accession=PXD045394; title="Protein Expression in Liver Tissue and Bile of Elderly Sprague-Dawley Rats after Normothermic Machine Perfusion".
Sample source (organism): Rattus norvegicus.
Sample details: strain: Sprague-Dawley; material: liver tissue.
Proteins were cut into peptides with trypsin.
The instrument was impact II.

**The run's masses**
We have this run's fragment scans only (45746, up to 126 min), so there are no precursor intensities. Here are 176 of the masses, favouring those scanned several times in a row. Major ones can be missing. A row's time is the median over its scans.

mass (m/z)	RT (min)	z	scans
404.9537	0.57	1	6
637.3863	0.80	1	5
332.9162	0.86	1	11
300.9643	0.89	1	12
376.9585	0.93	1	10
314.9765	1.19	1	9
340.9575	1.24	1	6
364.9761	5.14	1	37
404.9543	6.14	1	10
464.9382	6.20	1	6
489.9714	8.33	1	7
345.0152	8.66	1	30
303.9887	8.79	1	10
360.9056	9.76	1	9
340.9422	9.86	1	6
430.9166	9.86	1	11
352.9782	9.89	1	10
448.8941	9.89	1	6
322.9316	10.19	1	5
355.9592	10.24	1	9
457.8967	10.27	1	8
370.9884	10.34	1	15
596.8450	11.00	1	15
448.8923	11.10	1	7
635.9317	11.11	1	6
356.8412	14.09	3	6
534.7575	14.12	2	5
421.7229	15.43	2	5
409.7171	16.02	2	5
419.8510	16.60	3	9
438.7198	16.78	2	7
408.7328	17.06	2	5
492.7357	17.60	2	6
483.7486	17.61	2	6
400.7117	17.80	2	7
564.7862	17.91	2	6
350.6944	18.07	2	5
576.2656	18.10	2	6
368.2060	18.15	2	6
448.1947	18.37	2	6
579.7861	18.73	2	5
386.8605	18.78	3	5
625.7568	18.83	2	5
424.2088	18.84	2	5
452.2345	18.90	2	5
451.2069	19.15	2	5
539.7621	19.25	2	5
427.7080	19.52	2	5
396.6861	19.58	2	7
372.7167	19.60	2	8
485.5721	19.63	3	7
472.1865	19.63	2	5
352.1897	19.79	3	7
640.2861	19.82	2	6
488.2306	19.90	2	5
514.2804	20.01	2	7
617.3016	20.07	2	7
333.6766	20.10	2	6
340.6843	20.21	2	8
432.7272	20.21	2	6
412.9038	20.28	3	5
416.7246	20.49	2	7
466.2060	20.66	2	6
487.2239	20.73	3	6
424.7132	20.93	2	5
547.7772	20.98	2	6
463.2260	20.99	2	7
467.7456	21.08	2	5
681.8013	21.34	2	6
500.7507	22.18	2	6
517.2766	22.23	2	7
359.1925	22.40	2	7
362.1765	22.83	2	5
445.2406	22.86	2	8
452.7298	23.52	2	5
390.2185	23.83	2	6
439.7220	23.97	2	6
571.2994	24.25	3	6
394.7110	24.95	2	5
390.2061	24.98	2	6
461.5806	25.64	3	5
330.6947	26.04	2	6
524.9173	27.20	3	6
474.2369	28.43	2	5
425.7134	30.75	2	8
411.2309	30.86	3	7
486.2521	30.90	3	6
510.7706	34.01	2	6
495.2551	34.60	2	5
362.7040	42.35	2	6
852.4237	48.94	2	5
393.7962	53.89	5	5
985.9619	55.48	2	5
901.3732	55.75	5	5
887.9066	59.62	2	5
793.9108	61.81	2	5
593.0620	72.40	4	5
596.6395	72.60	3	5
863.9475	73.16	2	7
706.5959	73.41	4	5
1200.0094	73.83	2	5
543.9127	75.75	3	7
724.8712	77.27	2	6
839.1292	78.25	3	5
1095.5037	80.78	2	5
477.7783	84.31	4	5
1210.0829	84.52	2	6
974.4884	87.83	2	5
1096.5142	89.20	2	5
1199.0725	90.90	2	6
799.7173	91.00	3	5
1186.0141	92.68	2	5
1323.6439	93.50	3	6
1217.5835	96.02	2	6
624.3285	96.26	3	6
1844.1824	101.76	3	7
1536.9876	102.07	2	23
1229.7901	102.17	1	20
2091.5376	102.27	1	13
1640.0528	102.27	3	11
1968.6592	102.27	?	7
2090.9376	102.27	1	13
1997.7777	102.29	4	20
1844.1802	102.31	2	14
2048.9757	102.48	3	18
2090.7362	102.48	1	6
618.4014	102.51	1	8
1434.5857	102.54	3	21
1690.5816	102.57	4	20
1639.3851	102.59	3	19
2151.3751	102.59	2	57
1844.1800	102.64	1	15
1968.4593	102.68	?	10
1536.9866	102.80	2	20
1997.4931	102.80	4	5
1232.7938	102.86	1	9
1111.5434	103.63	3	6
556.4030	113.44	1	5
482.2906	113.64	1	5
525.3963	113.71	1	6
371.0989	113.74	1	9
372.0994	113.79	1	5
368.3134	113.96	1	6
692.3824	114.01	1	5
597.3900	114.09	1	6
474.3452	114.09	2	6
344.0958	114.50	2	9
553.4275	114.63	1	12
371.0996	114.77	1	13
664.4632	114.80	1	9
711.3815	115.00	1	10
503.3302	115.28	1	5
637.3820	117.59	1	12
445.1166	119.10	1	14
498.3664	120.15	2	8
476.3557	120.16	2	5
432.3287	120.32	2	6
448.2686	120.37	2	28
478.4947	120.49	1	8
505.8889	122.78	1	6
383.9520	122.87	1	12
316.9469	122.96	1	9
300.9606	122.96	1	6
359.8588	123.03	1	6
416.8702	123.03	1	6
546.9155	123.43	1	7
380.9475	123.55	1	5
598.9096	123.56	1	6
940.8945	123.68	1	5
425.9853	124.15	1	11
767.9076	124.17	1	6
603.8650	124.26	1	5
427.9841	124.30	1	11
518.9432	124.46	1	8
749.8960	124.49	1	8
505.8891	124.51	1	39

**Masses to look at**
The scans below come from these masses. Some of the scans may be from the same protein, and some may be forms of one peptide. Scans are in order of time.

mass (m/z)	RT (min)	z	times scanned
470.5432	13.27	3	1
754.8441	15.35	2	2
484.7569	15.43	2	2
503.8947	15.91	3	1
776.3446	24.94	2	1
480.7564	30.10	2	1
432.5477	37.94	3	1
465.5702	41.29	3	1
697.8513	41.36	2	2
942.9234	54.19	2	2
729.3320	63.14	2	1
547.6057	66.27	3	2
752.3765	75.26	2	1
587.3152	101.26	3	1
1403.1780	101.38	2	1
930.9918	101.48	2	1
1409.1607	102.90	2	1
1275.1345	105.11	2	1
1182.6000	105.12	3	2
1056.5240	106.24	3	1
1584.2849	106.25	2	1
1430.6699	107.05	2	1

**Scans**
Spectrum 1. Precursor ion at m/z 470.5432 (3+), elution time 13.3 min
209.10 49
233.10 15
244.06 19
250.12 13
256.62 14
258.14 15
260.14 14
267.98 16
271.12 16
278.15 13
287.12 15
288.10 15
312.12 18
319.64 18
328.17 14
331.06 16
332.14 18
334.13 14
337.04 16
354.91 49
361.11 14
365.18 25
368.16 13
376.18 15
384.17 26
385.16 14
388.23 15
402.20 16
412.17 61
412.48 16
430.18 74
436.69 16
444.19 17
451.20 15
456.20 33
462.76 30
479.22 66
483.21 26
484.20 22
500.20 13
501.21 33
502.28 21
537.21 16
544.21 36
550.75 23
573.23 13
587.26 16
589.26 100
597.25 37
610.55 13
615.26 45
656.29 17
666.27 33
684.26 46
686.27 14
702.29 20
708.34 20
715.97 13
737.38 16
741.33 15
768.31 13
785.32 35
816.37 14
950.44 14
Fragment assignments:
* 278.15 = y2
* 365.18 = y3
* 479.22 = y4
* 708.34 = y6
* 430.18 = b3
* 501.21 = b4
* 615.26 = b6
* 702.29 = b7
* 550.75 = y11-17^2+
* 412.17 = b3-18
* 483.21 = b4-18
* 597.25 = b6-18
* 785.32 = b8-18
* 587.26 = a6
Proposed peptide: EYHAGGSTQNSMK (confidence 99%)
From: Adenosine kinase (Adk, Q64640)

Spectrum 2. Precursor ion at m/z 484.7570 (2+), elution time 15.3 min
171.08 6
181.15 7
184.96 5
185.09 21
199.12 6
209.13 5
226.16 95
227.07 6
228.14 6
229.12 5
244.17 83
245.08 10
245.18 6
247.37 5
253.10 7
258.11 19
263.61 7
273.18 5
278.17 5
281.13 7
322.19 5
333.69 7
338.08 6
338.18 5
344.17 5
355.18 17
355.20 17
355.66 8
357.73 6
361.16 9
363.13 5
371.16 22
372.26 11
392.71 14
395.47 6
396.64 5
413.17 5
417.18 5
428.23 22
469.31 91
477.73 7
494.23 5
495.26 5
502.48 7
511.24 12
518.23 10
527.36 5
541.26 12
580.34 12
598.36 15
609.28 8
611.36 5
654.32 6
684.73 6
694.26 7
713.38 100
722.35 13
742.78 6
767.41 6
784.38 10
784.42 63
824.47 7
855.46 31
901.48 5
Fragment assignments:
* 244.17 = y2
* 372.26 = y3
* 469.31 = y4
* 598.36 = y5
* 713.38 = y6
* 784.42 = y7
* 392.71 = y7^2+
* 855.46 = y8
* 428.23 = y8^2+
* 185.09 = b2
* 371.16 = b4
* 226.16 = y2-18
* 580.34 = y5-18
* 228.14 = a3
* 227.07 = int DE-18
* 245.08 = int DE
* 258.11 = int AAD
* 413.17 = int ADEP
Proposed peptide: (+42.01)-AAADEPKPK (confidence 99%)
From: Adenosine kinase (Adk, Q64640)

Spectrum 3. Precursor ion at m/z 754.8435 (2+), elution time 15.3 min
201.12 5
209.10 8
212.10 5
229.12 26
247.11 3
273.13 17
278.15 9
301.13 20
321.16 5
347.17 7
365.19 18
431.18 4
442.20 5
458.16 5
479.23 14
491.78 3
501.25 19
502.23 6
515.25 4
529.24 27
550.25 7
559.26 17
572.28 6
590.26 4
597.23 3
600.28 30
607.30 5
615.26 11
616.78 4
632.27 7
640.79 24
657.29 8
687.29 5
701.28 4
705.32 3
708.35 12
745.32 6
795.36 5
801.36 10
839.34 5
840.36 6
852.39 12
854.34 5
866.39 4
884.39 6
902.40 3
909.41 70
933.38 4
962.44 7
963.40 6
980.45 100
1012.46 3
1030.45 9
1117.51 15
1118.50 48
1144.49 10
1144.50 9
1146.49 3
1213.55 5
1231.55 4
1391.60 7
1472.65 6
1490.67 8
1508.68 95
Against scan 1, this peptide measures about 99.06 Da heavier. The peaks in common include scan 1's y2, y3 and y4. Moved by the same mass: scan 1's b3 to 529.24 (b4 here), b4 to 600.28 (b5 here), b7 to 801.36 (b8 here).
Fragment assignments:
* 278.15 = y2
* 365.19 = y3
* 479.23 = y4
* 607.30 = y5
* 795.36 = y7
* 852.39 = y8
* 909.41 = y9
* 980.45 = y10
* 1117.51 = y11
* 559.26 = y11^2+
* 640.79 = y12^2+
* 705.32 = y13^2+
* 229.12 = b2
* 529.24 = b4
* 600.28 = b5
* 657.29 = b6
* 801.36 = b8
* 902.40 = b9
* 1030.45 = b10
* 1144.50 = b11
* 1231.55 = b12
* 347.17 = y3-18
* 590.26 = y5-17
* 962.44 = y10-18
* 550.25 = y11-18^2+
* 632.27 = y12-17^2+
* 1391.60 = y13-18
* 884.39 = b9-18
* 1012.46 = b10-18
* 1213.55 = b12-18
* 201.12 = a2
* 501.25 = a4
* 572.28 = a5
* 1508.68 = parent
* 273.13 = int YH-28
* 301.13 = int YH
Proposed peptide: VEYHAGGSTQNSMK (confidence 99%)
From: Adenosine kinase (Adk, Q64640)

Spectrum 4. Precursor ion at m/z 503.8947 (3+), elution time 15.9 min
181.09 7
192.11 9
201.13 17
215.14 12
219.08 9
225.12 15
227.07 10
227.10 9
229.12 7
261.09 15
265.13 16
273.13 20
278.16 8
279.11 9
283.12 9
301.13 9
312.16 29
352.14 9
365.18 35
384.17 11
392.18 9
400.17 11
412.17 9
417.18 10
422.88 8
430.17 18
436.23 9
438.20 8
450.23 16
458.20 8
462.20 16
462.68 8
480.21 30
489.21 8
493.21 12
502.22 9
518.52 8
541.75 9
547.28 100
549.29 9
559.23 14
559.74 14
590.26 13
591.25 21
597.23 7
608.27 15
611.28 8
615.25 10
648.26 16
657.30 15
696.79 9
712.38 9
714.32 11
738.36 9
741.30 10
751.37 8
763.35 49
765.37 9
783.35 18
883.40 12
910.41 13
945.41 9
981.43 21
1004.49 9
Compared with scan 3, this peptide measures about 0.99 Da heavier. The peaks in common include that scan's b2, b6 and y3. Shifted by that mass, divided by the ion's charge: scan 3's y4 to 480.21, y10 to 981.43, y11^2+ to 559.74.
Fragment assignments:
* 365.18 = y3
* 480.21 = y4
* 608.27 = y5
* 981.43 = y10
* 559.74 = y11^2+
* 229.12 = b2
* 392.18 = b3
* 265.13 = b4^2+
* 657.30 = b6
* 714.32 = b7
* 462.20 = y4-18
* 590.26 = y5-18
* 591.25 = y5-17
* 696.79 = y13-18^2+
* 783.35 = b8-18
* 201.13 = a2
* 430.17 = int EYH
Proposed peptide: VEYHAGGSTQN(+0.98)SMK (confidence 99%)
From: Adenosine kinase (Adk, Q64640)

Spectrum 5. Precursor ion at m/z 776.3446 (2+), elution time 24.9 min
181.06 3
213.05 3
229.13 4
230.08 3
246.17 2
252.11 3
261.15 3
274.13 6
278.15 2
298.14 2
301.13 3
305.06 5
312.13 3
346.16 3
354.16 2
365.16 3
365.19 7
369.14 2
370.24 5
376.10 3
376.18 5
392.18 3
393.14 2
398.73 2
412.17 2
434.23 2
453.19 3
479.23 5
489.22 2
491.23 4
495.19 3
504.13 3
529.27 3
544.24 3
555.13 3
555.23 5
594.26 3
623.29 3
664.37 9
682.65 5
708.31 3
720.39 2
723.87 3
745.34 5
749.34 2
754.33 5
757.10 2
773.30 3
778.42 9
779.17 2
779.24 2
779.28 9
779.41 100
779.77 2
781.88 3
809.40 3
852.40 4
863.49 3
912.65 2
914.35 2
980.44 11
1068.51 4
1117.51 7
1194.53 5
Fragment assignments:
* 278.15 = y2
* 365.19 = y3
* 479.23 = y4
* 852.40 = y8
* 980.44 = y10
* 1117.51 = y11
* 594.26 = b11^2+
Proposed peptide: (+43.01)-VEYHAGGSTQNSMK (confidence 40%); other (confidence 60%)
From: Adenosine kinase (Adk, Q64640), if the peptide is right

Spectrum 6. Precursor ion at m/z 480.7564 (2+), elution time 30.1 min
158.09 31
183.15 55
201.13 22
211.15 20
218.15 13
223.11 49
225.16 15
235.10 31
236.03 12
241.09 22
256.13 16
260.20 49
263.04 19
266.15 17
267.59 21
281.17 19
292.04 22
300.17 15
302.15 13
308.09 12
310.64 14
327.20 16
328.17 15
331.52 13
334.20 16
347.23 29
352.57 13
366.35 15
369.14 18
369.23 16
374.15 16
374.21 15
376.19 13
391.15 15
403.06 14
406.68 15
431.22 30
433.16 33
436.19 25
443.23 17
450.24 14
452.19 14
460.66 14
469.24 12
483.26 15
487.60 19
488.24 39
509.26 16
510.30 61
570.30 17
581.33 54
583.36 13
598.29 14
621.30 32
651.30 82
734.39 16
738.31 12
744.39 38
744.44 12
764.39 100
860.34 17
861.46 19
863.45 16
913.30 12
Fragment assignments:
* 488.24 = y4
* 651.30 = y5
* 764.39 = y6
* 431.22 = y7^2+
* 158.09 = y1-17
Proposed peptide: VPIYESPR (confidence 50%); VPLYESPR (confidence 50%)
The sequence fits with Ile and with Leu.
From: DNA damage-binding protein 1 (Ddb1, Q9ESW0)

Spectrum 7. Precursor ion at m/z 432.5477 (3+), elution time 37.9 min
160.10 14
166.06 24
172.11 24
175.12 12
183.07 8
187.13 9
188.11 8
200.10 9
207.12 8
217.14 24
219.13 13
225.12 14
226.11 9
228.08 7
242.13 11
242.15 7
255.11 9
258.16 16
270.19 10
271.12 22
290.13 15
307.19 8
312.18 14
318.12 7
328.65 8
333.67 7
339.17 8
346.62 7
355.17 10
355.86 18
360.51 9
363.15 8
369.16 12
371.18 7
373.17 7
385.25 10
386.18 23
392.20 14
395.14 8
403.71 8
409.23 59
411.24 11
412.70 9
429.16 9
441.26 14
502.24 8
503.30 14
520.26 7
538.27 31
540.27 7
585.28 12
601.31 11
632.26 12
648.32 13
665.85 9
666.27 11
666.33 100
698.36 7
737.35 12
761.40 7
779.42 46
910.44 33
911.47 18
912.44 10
Fragment assignments:
* 175.12 = y1
* 312.18 = y2
* 409.23 = y3
* 538.27 = y4
* 666.33 = y5
* 333.67 = y5^2+
* 779.42 = y6
* 910.44 = y7
* 200.10 = b2
* 386.18 = b3
* 392.20 = y3-17
* 520.26 = y4-18
* 648.32 = y5-18
* 761.40 = y6-18
* 540.27 = y8-17^2+
* 369.16 = b3-17
Proposed peptide: AQWMIQEPHR (confidence 99%)
From: Adenosine kinase (Adk, Q64640)

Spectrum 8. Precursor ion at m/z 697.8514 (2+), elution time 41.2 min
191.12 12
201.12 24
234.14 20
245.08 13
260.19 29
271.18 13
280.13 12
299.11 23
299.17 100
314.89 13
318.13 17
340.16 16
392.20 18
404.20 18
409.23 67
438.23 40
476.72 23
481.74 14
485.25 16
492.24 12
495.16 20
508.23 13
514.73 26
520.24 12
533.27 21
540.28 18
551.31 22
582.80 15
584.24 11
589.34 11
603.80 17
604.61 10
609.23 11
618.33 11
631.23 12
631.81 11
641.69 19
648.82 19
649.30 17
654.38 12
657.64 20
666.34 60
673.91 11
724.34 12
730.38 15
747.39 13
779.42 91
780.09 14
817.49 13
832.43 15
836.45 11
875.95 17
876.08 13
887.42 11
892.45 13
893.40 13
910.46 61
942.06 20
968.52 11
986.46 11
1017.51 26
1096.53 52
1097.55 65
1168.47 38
Against scan 7, the neutral mass is about 99.07 Da heavier. Shared peaks include scan 7's y3, y5, y6 and y7. Shifted by that mass: that scan's b2 to 299.17 (b3 here), b3 to 485.25 (b4 here).
Fragment assignments:
* 409.23 = y3
* 666.34 = y5
* 779.42 = y6
* 910.46 = y7
* 1096.53 = y8
* 299.17 = b3
* 485.25 = b4
* 986.46 = b8
* 392.20 = y3-17
* 649.30 = y5-17
* 892.45 = y7-18
* 603.80 = y9-18^2+
* 271.18 = a3
Proposed peptide: VAQWMIQEPHR (confidence 99%)
From: Adenosine kinase (Adk, Q64640)

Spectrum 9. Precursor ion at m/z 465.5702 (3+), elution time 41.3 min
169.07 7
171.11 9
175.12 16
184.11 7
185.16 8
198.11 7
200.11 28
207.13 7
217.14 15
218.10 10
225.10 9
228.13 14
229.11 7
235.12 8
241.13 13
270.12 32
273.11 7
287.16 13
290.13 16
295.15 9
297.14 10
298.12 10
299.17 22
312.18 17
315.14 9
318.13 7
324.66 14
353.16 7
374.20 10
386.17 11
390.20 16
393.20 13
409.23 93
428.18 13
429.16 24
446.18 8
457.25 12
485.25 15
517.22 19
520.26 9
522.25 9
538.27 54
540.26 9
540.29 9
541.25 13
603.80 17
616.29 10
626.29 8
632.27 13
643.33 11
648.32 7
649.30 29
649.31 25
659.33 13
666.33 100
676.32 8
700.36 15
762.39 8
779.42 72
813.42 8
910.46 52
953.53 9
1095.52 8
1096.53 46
Same neutral mass as scan 8, in a different charge state and at about the same time. Shared peaks include scan 8's b3, b4, y3, y5, y6, y7 and y8.
Fragment assignments:
* 175.12 = y1
* 312.18 = y2
* 409.23 = y3
* 538.27 = y4
* 666.33 = y5
* 779.42 = y6
* 390.20 = y6^2+
* 910.46 = y7
* 1096.53 = y8
* 648.32 = y10^2+
* 171.11 = b2
* 299.17 = b3
* 485.25 = b4
* 616.29 = b5
* 295.15 = y2-17
* 520.26 = y4-18
* 649.31 = y5-17
* 324.66 = y5-18^2+
* 762.39 = y6-17
* 540.26 = y8-17^2+
* 603.80 = y9-18^2+
* 235.12 = int PH
* 290.13 = int WM-28
* 315.14 = int QW
* 318.13 = int WM
* 517.22 = int AQWM
Proposed peptide: VAQWMIQEPHR (confidence 99%)
From: Adenosine kinase (Adk, Q64640)

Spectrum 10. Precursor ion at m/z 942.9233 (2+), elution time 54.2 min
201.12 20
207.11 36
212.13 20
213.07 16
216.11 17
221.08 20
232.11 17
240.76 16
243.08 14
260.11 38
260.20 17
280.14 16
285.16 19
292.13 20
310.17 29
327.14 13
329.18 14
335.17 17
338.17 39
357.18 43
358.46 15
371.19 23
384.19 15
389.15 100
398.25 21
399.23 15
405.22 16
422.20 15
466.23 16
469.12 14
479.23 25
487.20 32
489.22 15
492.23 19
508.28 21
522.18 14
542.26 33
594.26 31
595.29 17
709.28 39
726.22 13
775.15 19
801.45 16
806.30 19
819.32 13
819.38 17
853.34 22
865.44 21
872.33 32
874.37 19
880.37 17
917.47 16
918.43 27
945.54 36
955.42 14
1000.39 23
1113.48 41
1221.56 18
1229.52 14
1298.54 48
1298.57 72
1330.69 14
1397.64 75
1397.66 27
Fragment assignments:
* 335.17 = y3
* 422.20 = y4
* 479.23 = y5
* 594.26 = y6
* 709.28 = y7
* 872.33 = y8
* 1000.39 = y9
* 1113.48 = y10
* 1298.57 = y12
* 1397.64 = y13
* 260.11 = b2
* 389.15 = b3
* 243.08 = b2-17
* 232.11 = a2
* 357.18 = int QEV
Proposed peptide: MQEVVANLQYDDGSGMK (confidence 99%)
From: DNA damage-binding protein 1 (Ddb1, Q9ESW0)

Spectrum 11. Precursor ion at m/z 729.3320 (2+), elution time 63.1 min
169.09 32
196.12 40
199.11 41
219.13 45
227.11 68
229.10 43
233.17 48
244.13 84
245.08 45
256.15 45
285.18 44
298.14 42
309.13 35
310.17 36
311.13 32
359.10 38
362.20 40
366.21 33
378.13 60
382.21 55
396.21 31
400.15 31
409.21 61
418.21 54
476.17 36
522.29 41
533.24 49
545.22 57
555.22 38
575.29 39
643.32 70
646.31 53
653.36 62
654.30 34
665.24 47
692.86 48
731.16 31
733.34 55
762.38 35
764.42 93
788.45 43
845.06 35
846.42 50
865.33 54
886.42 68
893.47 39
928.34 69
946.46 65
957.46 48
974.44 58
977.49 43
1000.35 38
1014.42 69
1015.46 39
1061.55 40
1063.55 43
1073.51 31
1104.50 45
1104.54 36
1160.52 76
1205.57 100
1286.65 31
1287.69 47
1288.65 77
Fragment assignments:
* 409.21 = y3
* 522.29 = y4
* 1073.51 = y9
* 1160.52 = y10
* 169.09 = b2
* 298.14 = b3
* 244.13 = y2-18
* 555.22 = b6-18
Proposed peptide: APESGMAEYLFDK (confidence 60%); other (confidence 40%)
From: Ferritin heavy chain (Fth1, P19132), if the peptide is right

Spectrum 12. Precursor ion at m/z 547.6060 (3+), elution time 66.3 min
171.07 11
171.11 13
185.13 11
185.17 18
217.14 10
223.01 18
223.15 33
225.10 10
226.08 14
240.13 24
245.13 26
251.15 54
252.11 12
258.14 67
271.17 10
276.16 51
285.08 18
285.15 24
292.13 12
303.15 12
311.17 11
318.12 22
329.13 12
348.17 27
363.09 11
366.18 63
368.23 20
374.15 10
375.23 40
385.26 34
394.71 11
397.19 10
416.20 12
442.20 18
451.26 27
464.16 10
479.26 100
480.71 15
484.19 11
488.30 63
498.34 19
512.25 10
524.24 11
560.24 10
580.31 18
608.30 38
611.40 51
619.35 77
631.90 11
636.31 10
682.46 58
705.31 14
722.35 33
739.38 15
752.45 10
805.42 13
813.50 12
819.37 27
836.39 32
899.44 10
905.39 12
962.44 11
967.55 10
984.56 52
Fragment assignments:
* 276.16 = y2
* 375.23 = y3
* 488.30 = y4
* 619.35 = y5
* 805.42 = y6
* 251.15 = b2
* 366.18 = b3
* 479.26 = b4
* 240.13 = b4^2+
* 608.30 = b5
* 722.35 = b6
* 836.39 = b7
* 258.14 = y2-18
* 394.71 = y6-17^2+
* 348.17 = b3-18
* 705.31 = b6-17
* 819.37 = b7-17
* 223.15 = a2
* 451.26 = a4
* 580.31 = a5
* 217.14 = int ML-28
* 245.13 = int ML
Proposed peptide: HLDLENNWMLVEK (confidence 99%)
From: Adenosine kinase (Adk, Q64640)

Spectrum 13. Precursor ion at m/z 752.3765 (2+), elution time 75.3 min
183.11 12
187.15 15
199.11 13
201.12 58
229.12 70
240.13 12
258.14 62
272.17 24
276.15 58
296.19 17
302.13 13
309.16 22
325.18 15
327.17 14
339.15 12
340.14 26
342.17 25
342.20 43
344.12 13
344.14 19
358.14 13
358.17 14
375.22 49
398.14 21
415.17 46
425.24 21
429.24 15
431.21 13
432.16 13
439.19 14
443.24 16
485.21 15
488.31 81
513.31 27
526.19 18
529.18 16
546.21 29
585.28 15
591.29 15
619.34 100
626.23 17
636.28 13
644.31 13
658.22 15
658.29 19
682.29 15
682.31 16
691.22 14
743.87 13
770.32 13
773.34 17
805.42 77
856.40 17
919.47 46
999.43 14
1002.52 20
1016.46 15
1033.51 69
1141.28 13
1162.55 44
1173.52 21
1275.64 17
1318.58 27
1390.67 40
Relative to scan 12, this peptide measures about 137.06 Da lighter. Shared peaks include that scan's y2, y3, y4, y5 and y6. Moved by the same mass: scan 12's b3 to 229.12 (b2 here), b4 to 342.20 (b3 here), b6 to 585.28 (b5 here).
Fragment assignments:
* 276.15 = y2
* 375.22 = y3
* 488.31 = y4
* 619.34 = y5
* 805.42 = y6
* 919.47 = y7
* 1033.51 = y8
* 1162.55 = y9
* 1275.64 = y10
* 1390.67 = y11
* 229.12 = b2
* 342.20 = b3
* 585.28 = b5
* 1016.46 = b8
* 258.14 = y2-18
* 682.31 = b6-17
* 999.43 = b8-17
* 201.12 = a2
* 743.87 = parent-17^2+
* 415.17 = int NNW
* 431.21 = int WML
* 546.21 = int NNWM
Proposed peptide: LDLENNWMLVEK (confidence 99%)
From: Adenosine kinase (Adk, Q64640)

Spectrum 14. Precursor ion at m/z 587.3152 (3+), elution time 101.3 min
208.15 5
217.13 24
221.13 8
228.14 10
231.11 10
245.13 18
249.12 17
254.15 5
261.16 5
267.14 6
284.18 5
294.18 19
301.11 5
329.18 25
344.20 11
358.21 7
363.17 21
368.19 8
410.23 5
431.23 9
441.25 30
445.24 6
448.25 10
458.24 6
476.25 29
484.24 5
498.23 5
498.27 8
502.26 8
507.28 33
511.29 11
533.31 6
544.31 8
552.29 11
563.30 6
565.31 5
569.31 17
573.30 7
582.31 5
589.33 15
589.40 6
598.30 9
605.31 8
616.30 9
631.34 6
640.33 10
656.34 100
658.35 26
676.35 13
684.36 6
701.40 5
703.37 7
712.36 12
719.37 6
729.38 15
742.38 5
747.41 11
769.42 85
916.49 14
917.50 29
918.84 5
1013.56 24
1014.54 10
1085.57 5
Fragment assignments:
* 294.18 = y2
* 441.25 = y3
* 221.13 = y3^2+
* 569.31 = y4
* 656.34 = y5
* 769.42 = y6
* 916.49 = y7
* 1013.56 = y8
* 507.28 = y8^2+
* 249.12 = b2
* 476.25 = b4
* 589.33 = b5
* 747.41 = b7
* 552.29 = y4-17
* 498.27 = y8-18^2+
* 231.11 = b2-18
* 344.20 = b3-18
* 458.24 = b4-18
* 658.35 = b6-18
* 729.38 = b7-18
* 448.25 = a4
* 217.13 = int PF-28
* 245.13 = int PF
* 261.16 = int FI
* 329.18 = int TLN
* 358.21 = int PFI
* 363.17 = int SQF
* 445.24 = int PFIS
* 573.30 = int PFISQ
Proposed peptide: FTLNLSAPFISQFFK (confidence 99%)
From: Adenosine kinase (Adk, Q64640)

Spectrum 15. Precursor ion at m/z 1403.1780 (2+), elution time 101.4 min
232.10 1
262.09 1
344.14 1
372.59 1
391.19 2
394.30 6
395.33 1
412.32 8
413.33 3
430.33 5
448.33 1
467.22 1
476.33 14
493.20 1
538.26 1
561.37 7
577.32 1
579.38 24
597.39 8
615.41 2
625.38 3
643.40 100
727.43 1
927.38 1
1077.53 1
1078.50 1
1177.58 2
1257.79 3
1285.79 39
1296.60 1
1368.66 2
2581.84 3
Fragment assignments:
* 391.19 = y3
* 1296.60 = y12
Proposed peptide: FSPYAFNGGTVLAIAGEDFSIVASDTR (confidence 60%); other (confidence 40%)
From: Proteasome subunit beta type-1 (Psmb1, P18421), if the peptide is right

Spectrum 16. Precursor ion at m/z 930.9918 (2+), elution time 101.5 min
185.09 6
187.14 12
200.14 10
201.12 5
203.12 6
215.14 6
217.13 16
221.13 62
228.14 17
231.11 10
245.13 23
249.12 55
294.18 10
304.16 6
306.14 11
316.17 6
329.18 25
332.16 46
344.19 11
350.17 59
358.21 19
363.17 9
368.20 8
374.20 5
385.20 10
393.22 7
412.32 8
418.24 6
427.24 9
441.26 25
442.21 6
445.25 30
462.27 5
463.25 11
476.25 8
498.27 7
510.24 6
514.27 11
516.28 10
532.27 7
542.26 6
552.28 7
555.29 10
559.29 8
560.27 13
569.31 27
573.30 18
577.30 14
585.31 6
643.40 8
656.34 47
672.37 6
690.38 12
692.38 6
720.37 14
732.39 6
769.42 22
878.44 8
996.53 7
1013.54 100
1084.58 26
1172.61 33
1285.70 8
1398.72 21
Against scan 14, this peptide measures about 101.05 Da heavier. Shared peaks include scan 14's y2, y4, y5, y6 and y8. Shifted by that mass: that scan's b2 to 350.17 (b3 here), b4 to 577.30 (b5 here), b5 to 690.38 (b6 here).
Fragment assignments:
* 294.18 = y2
* 569.31 = y4
* 656.34 = y5
* 769.42 = y6
* 1013.54 = y8
* 1084.58 = y9
* 1398.72 = y12
* 249.12 = b2
* 350.17 = b3
* 463.25 = b4
* 577.30 = b5
* 690.38 = b6
* 552.28 = y4-17
* 498.27 = y8-18^2+
* 231.11 = b2-18
* 332.16 = b3-18
* 445.25 = b4-18
* 559.29 = b5-18
* 560.27 = b5-17
* 672.37 = b6-18
* 221.13 = a2
* 200.14 = int LN-28
* 201.12 = int LS
* 217.13 = int PF-28
* 228.14 = int LN
* 245.13 = int PF
* 316.17 = int APF
* 329.18 = int TLN
* 358.21 = int PFI
* 363.17 = int SQF
* 476.25 = int FTLN
* 573.30 = int PFISQ
* 720.37 = int PFISQF
Proposed peptide: TFTLNLSAPFISQFFK (confidence 99%)
From: Adenosine kinase (Adk, Q64640)

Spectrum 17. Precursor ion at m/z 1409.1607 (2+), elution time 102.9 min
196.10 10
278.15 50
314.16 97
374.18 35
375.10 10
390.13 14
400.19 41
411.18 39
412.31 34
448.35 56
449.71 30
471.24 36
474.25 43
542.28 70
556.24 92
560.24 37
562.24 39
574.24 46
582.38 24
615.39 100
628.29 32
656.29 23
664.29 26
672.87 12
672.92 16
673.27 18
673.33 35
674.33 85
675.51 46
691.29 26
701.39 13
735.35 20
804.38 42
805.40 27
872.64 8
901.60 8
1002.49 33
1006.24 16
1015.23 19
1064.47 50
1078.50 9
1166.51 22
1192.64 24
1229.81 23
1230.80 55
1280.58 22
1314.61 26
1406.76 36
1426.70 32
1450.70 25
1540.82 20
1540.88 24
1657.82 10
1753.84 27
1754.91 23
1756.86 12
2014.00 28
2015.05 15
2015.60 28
Fragment assignments:
* 1426.70 = y13
* 1753.84 = y16
* 2014.00 = y18
* 574.24 = b5
* 673.33 = b6
* 1064.47 = b9
* 556.24 = b5-18
Proposed peptide: EALMEVMPYVDILFGNETEAATFAR (confidence 60%); other (confidence 40%)
From: Adenosine kinase (Adk, Q64640), if the peptide is right

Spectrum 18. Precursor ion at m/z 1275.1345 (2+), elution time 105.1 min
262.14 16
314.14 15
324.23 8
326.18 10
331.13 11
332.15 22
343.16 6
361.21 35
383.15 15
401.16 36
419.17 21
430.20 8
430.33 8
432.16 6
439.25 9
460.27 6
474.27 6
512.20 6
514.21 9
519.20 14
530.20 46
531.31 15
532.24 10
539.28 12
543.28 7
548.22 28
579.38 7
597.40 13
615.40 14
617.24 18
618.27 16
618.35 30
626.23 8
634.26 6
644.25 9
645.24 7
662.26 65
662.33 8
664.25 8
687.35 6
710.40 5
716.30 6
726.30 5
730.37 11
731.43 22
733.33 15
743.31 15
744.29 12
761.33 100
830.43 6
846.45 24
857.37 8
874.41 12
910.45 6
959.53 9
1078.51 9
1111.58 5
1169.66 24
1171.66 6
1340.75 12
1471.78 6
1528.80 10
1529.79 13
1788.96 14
Fragment assignments:
* 262.14 = y2
* 361.21 = y3
* 460.27 = y4
* 531.31 = y5
* 618.35 = y6
* 731.43 = y7
* 846.45 = y8
* 959.53 = y9
* 1169.66 = y11
* 1340.75 = y13
* 1471.78 = y14
* 1528.80 = y15
* 1788.96 = y17
* 332.15 = b3
* 419.17 = b4
* 548.22 = b5
* 662.26 = b6
* 761.33 = b7
* 874.41 = b8
* 1078.51 = b10
* 314.14 = b3-18
* 401.16 = b4-18
* 530.20 = b5-18
* 644.25 = b6-18
* 645.24 = b6-17
* 743.31 = b7-18
* 744.29 = b7-17
* 857.37 = b8-17
* 634.26 = a6
* 733.33 = a7
* 324.23 = int PLL
* 331.13 = int SEN
* 439.25 = int PLLD
* 474.27 = int NVLF
Proposed peptide: (+42.01)-TSTSENVLFGMGNPLLDISAVVDK (confidence 99%)
From: a variant or close relative of Adenosine kinase (Adk, Q64640)

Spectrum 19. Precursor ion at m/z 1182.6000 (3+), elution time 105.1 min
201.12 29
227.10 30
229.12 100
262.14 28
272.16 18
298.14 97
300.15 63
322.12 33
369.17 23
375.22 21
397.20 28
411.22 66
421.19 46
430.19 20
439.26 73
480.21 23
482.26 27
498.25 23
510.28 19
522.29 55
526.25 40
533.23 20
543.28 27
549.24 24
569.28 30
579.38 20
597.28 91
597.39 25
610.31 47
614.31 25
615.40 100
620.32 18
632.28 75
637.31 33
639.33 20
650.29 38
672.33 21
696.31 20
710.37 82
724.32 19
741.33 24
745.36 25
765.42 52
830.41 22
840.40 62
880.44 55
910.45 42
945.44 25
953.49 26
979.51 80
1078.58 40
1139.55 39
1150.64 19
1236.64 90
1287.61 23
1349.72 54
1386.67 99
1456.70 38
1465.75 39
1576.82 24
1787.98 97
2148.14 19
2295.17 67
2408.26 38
Fragment assignments:
* 262.14 = y2
* 375.22 = y3
* 522.29 = y4
* 637.31 = y5
* 765.42 = y6
* 880.44 = y7
* 979.51 = y8
* 1078.58 = y9
* 1236.64 = y11
* 1349.72 = y12
* 1787.98 = y16
* 229.12 = b2
* 300.15 = b3
* 397.20 = b4
* 526.25 = b5
* 597.28 = b6
* 710.37 = b7
* 1139.55 = b11
* 1456.70 = b14
* 610.31 = y11-17^2+
* 201.12 = a2
* 272.16 = a3
* 227.10 = int PE
* 298.14 = int EAP
* 369.17 = int APEA
* 411.22 = int PEAL
* 430.19 = int SENV
* 439.26 = int PLLD
Proposed peptide: VEAPEALSENVLFGMGNPLLDISAVVDKDFLDK (confidence 99%)
From: Adenosine kinase (Adk, Q64640)

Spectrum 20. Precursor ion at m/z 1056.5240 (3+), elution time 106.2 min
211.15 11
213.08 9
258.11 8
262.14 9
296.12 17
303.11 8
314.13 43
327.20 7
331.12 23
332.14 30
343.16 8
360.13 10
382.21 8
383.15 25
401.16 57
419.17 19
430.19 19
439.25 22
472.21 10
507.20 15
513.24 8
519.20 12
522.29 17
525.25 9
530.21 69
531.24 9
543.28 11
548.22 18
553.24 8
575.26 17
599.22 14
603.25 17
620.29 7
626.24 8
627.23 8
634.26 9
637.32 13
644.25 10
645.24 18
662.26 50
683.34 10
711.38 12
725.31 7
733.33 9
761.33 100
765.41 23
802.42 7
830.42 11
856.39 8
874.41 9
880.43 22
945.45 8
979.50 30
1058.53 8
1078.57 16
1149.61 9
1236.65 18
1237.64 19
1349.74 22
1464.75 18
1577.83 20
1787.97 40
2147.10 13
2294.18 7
Relative to scan 18, the neutral mass is about 618.30 Da heavier. The peaks in common include scan 18's b3, b4, b5, b6, b7, b8 and y2. Moved by the same mass: scan 18's y3 to 979.50 (y8 here), y4 to 1078.57 (y9 here), y5 to 1149.61 (y10 here), y6 to 1236.65 (y11 here), y7 to 1349.74 (y12 here).
Fragment assignments:
* 262.14 = y2
* 522.29 = y4
* 637.32 = y5
* 765.41 = y6
* 880.43 = y7
* 979.50 = y8
* 1078.57 = y9
* 1149.61 = y10
* 1236.65 = y11
* 1349.74 = y12
* 1464.75 = y13
* 1577.83 = y14
* 1787.97 = y16
* 2147.10 = y20
* 2294.18 = y21
* 332.14 = b3
* 419.17 = b4
* 548.22 = b5
* 662.26 = b6
* 761.33 = b7
* 874.41 = b8
* 620.29 = y5-17
* 213.08 = b2-18
* 314.13 = b3-18
* 401.16 = b4-18
* 530.21 = b5-18
* 644.25 = b6-18
* 645.24 = b6-17
* 856.39 = b8-18
* 634.26 = a6
* 733.33 = a7
* 303.11 = int MGN
* 327.20 = int NVL
* 331.12 = int SEN
* 360.13 = int GMGN
* 382.21 = int GNPL
* 430.19 = int SENV
* 439.25 = int PLLD
Proposed peptide: (+42.01)-TSTSENVLFGMGNPLLDISAVVDKDFLDK (confidence 99%)
From: a variant or close relative of Adenosine kinase (Adk, Q64640)

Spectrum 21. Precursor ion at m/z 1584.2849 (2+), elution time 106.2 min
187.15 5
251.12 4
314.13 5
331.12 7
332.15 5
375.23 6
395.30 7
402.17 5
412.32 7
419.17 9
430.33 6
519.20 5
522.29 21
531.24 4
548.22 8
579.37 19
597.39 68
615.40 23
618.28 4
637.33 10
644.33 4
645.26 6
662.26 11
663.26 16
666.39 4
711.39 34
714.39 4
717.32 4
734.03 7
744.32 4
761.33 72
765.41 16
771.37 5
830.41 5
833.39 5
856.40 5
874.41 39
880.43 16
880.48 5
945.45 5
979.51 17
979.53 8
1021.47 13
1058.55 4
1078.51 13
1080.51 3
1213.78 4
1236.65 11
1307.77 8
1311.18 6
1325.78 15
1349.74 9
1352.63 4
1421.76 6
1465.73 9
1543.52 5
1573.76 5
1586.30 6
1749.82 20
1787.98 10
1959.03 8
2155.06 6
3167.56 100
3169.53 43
The same neutral mass as scan 20, in a different charge state and at about the same time. The peaks in common include scan 20's y4, y5, y6, y7, y8, y11, y12 and y16.
Fragment assignments:
* 375.23 = y3
* 522.29 = y4
* 637.33 = y5
* 765.41 = y6
* 880.43 = y7
* 979.51 = y8
* 1236.65 = y11
* 1349.74 = y12
* 1787.98 = y16
* 1959.03 = y18
* 332.15 = b3
* 419.17 = b4
* 548.22 = b5
* 662.26 = b6
* 761.33 = b7
* 874.41 = b8
* 1021.47 = b9
* 1078.51 = b10
* 314.13 = b3-18
* 744.32 = b7-17
* 856.40 = b8-18
* 3167.56 = parent
* 331.12 = int SEN
Proposed peptide: (+42.01)-TSTSENVLFGMGNPLLDISAVVDKDFLDK (confidence 99%)
From: a variant or close relative of Adenosine kinase (Adk, Q64640)

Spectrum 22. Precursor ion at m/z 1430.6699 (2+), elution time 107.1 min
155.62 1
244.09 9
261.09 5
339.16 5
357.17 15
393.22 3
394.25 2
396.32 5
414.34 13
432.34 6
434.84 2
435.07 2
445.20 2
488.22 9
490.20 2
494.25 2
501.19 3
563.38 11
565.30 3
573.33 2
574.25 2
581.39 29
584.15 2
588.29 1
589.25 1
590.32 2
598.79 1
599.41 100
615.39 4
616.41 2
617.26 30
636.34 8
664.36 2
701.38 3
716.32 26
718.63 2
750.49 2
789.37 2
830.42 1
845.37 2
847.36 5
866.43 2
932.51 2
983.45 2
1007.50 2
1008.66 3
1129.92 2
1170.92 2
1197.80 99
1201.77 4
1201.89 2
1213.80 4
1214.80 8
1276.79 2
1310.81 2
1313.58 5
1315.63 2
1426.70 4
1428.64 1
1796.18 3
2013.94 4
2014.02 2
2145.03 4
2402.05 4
Fragment assignments:
* 393.22 = y3
* 565.30 = y5
* 636.34 = y6
* 866.43 = y8
* 1426.70 = y13
* 2014.02 = y18
* 1007.50 = y18^2+
* 2145.03 = y19
* 244.09 = b2
* 357.17 = b3
* 488.22 = b4
* 617.26 = b5
* 716.32 = b6
* 847.36 = b7
* 339.16 = b3-18
* 701.38 = int PYVDIL
Proposed peptide: (+43.01)-EALMEVMPYVDILFGNETEAATFAR (confidence 40%); other (confidence 60%)
From: Adenosine kinase (Adk, Q64640), if the peptide is right

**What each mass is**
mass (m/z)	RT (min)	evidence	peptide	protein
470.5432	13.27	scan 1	EYHAGGSTQNSMK	Adk
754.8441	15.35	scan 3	VEYHAGGSTQNSMK	Adk
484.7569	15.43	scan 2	(+42.01)-AAADEPKPK	Adk
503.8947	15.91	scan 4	VEYHAGGSTQN(+0.98)SMK	Adk
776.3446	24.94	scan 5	(+43.01)-VEYHAGGSTQNSMK (only a guess)	Adk, if the peptide is right
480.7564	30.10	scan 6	VPIYESPR (I or L uncertain)	Ddb1
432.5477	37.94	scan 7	AQWMIQEPHR	Adk
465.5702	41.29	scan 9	VAQWMIQEPHR	Adk
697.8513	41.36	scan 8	VAQWMIQEPHR	Adk
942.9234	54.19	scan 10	MQEVVANLQYDDGSGMK	Ddb1
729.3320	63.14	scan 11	APESGMAEYLFDK (uncertain)	Fth1, if the peptide is right
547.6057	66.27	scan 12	HLDLENNWMLVEK	Adk
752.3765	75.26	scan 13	LDLENNWMLVEK	Adk
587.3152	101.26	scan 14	FTLNLSAPFISQFFK	Adk
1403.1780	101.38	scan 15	FSPYAFNGGTVLAIAGEDFSIVASDTR (uncertain)	Psmb1, if the peptide is right
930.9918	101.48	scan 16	TFTLNLSAPFISQFFK	Adk
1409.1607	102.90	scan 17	EALMEVMPYVDILFGNETEAATFAR (uncertain)	Adk, if the peptide is right
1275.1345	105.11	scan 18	(+42.01)-TSTSENVLFGMGNPLLDISAVVDK	a variant or close relative of Adk
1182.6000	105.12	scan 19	VEAPEALSENVLFGMGNPLLDISAVVDKDFLDK	Adk
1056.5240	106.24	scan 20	(+42.01)-TSTSENVLFGMGNPLLDISAVVDKDFLDK	a variant or close relative of Adk
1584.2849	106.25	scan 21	(+42.01)-TSTSENVLFGMGNPLLDISAVVDKDFLDK	a variant or close relative of Adk
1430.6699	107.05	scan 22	(+43.01)-EALMEVMPYVDILFGNETEAATFAR (only a guess)	Adk, if the peptide is right

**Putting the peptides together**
- Scans 1, 2, 3, 4, 7, 8, 9, 12, 13, 14, 16, 18, 19, 20 and 21: 12 peptides of Adenosine kinase (Adk, Q64640) or of its close relatives. Scans 5, 17 and 22 may belong here too.
- Scans 6 and 10: 2 peptides of DNA damage-binding protein 1 (Ddb1, Q9ESW0). These scans cover residues 715-722 and 1105-1121 of its 1140 residues.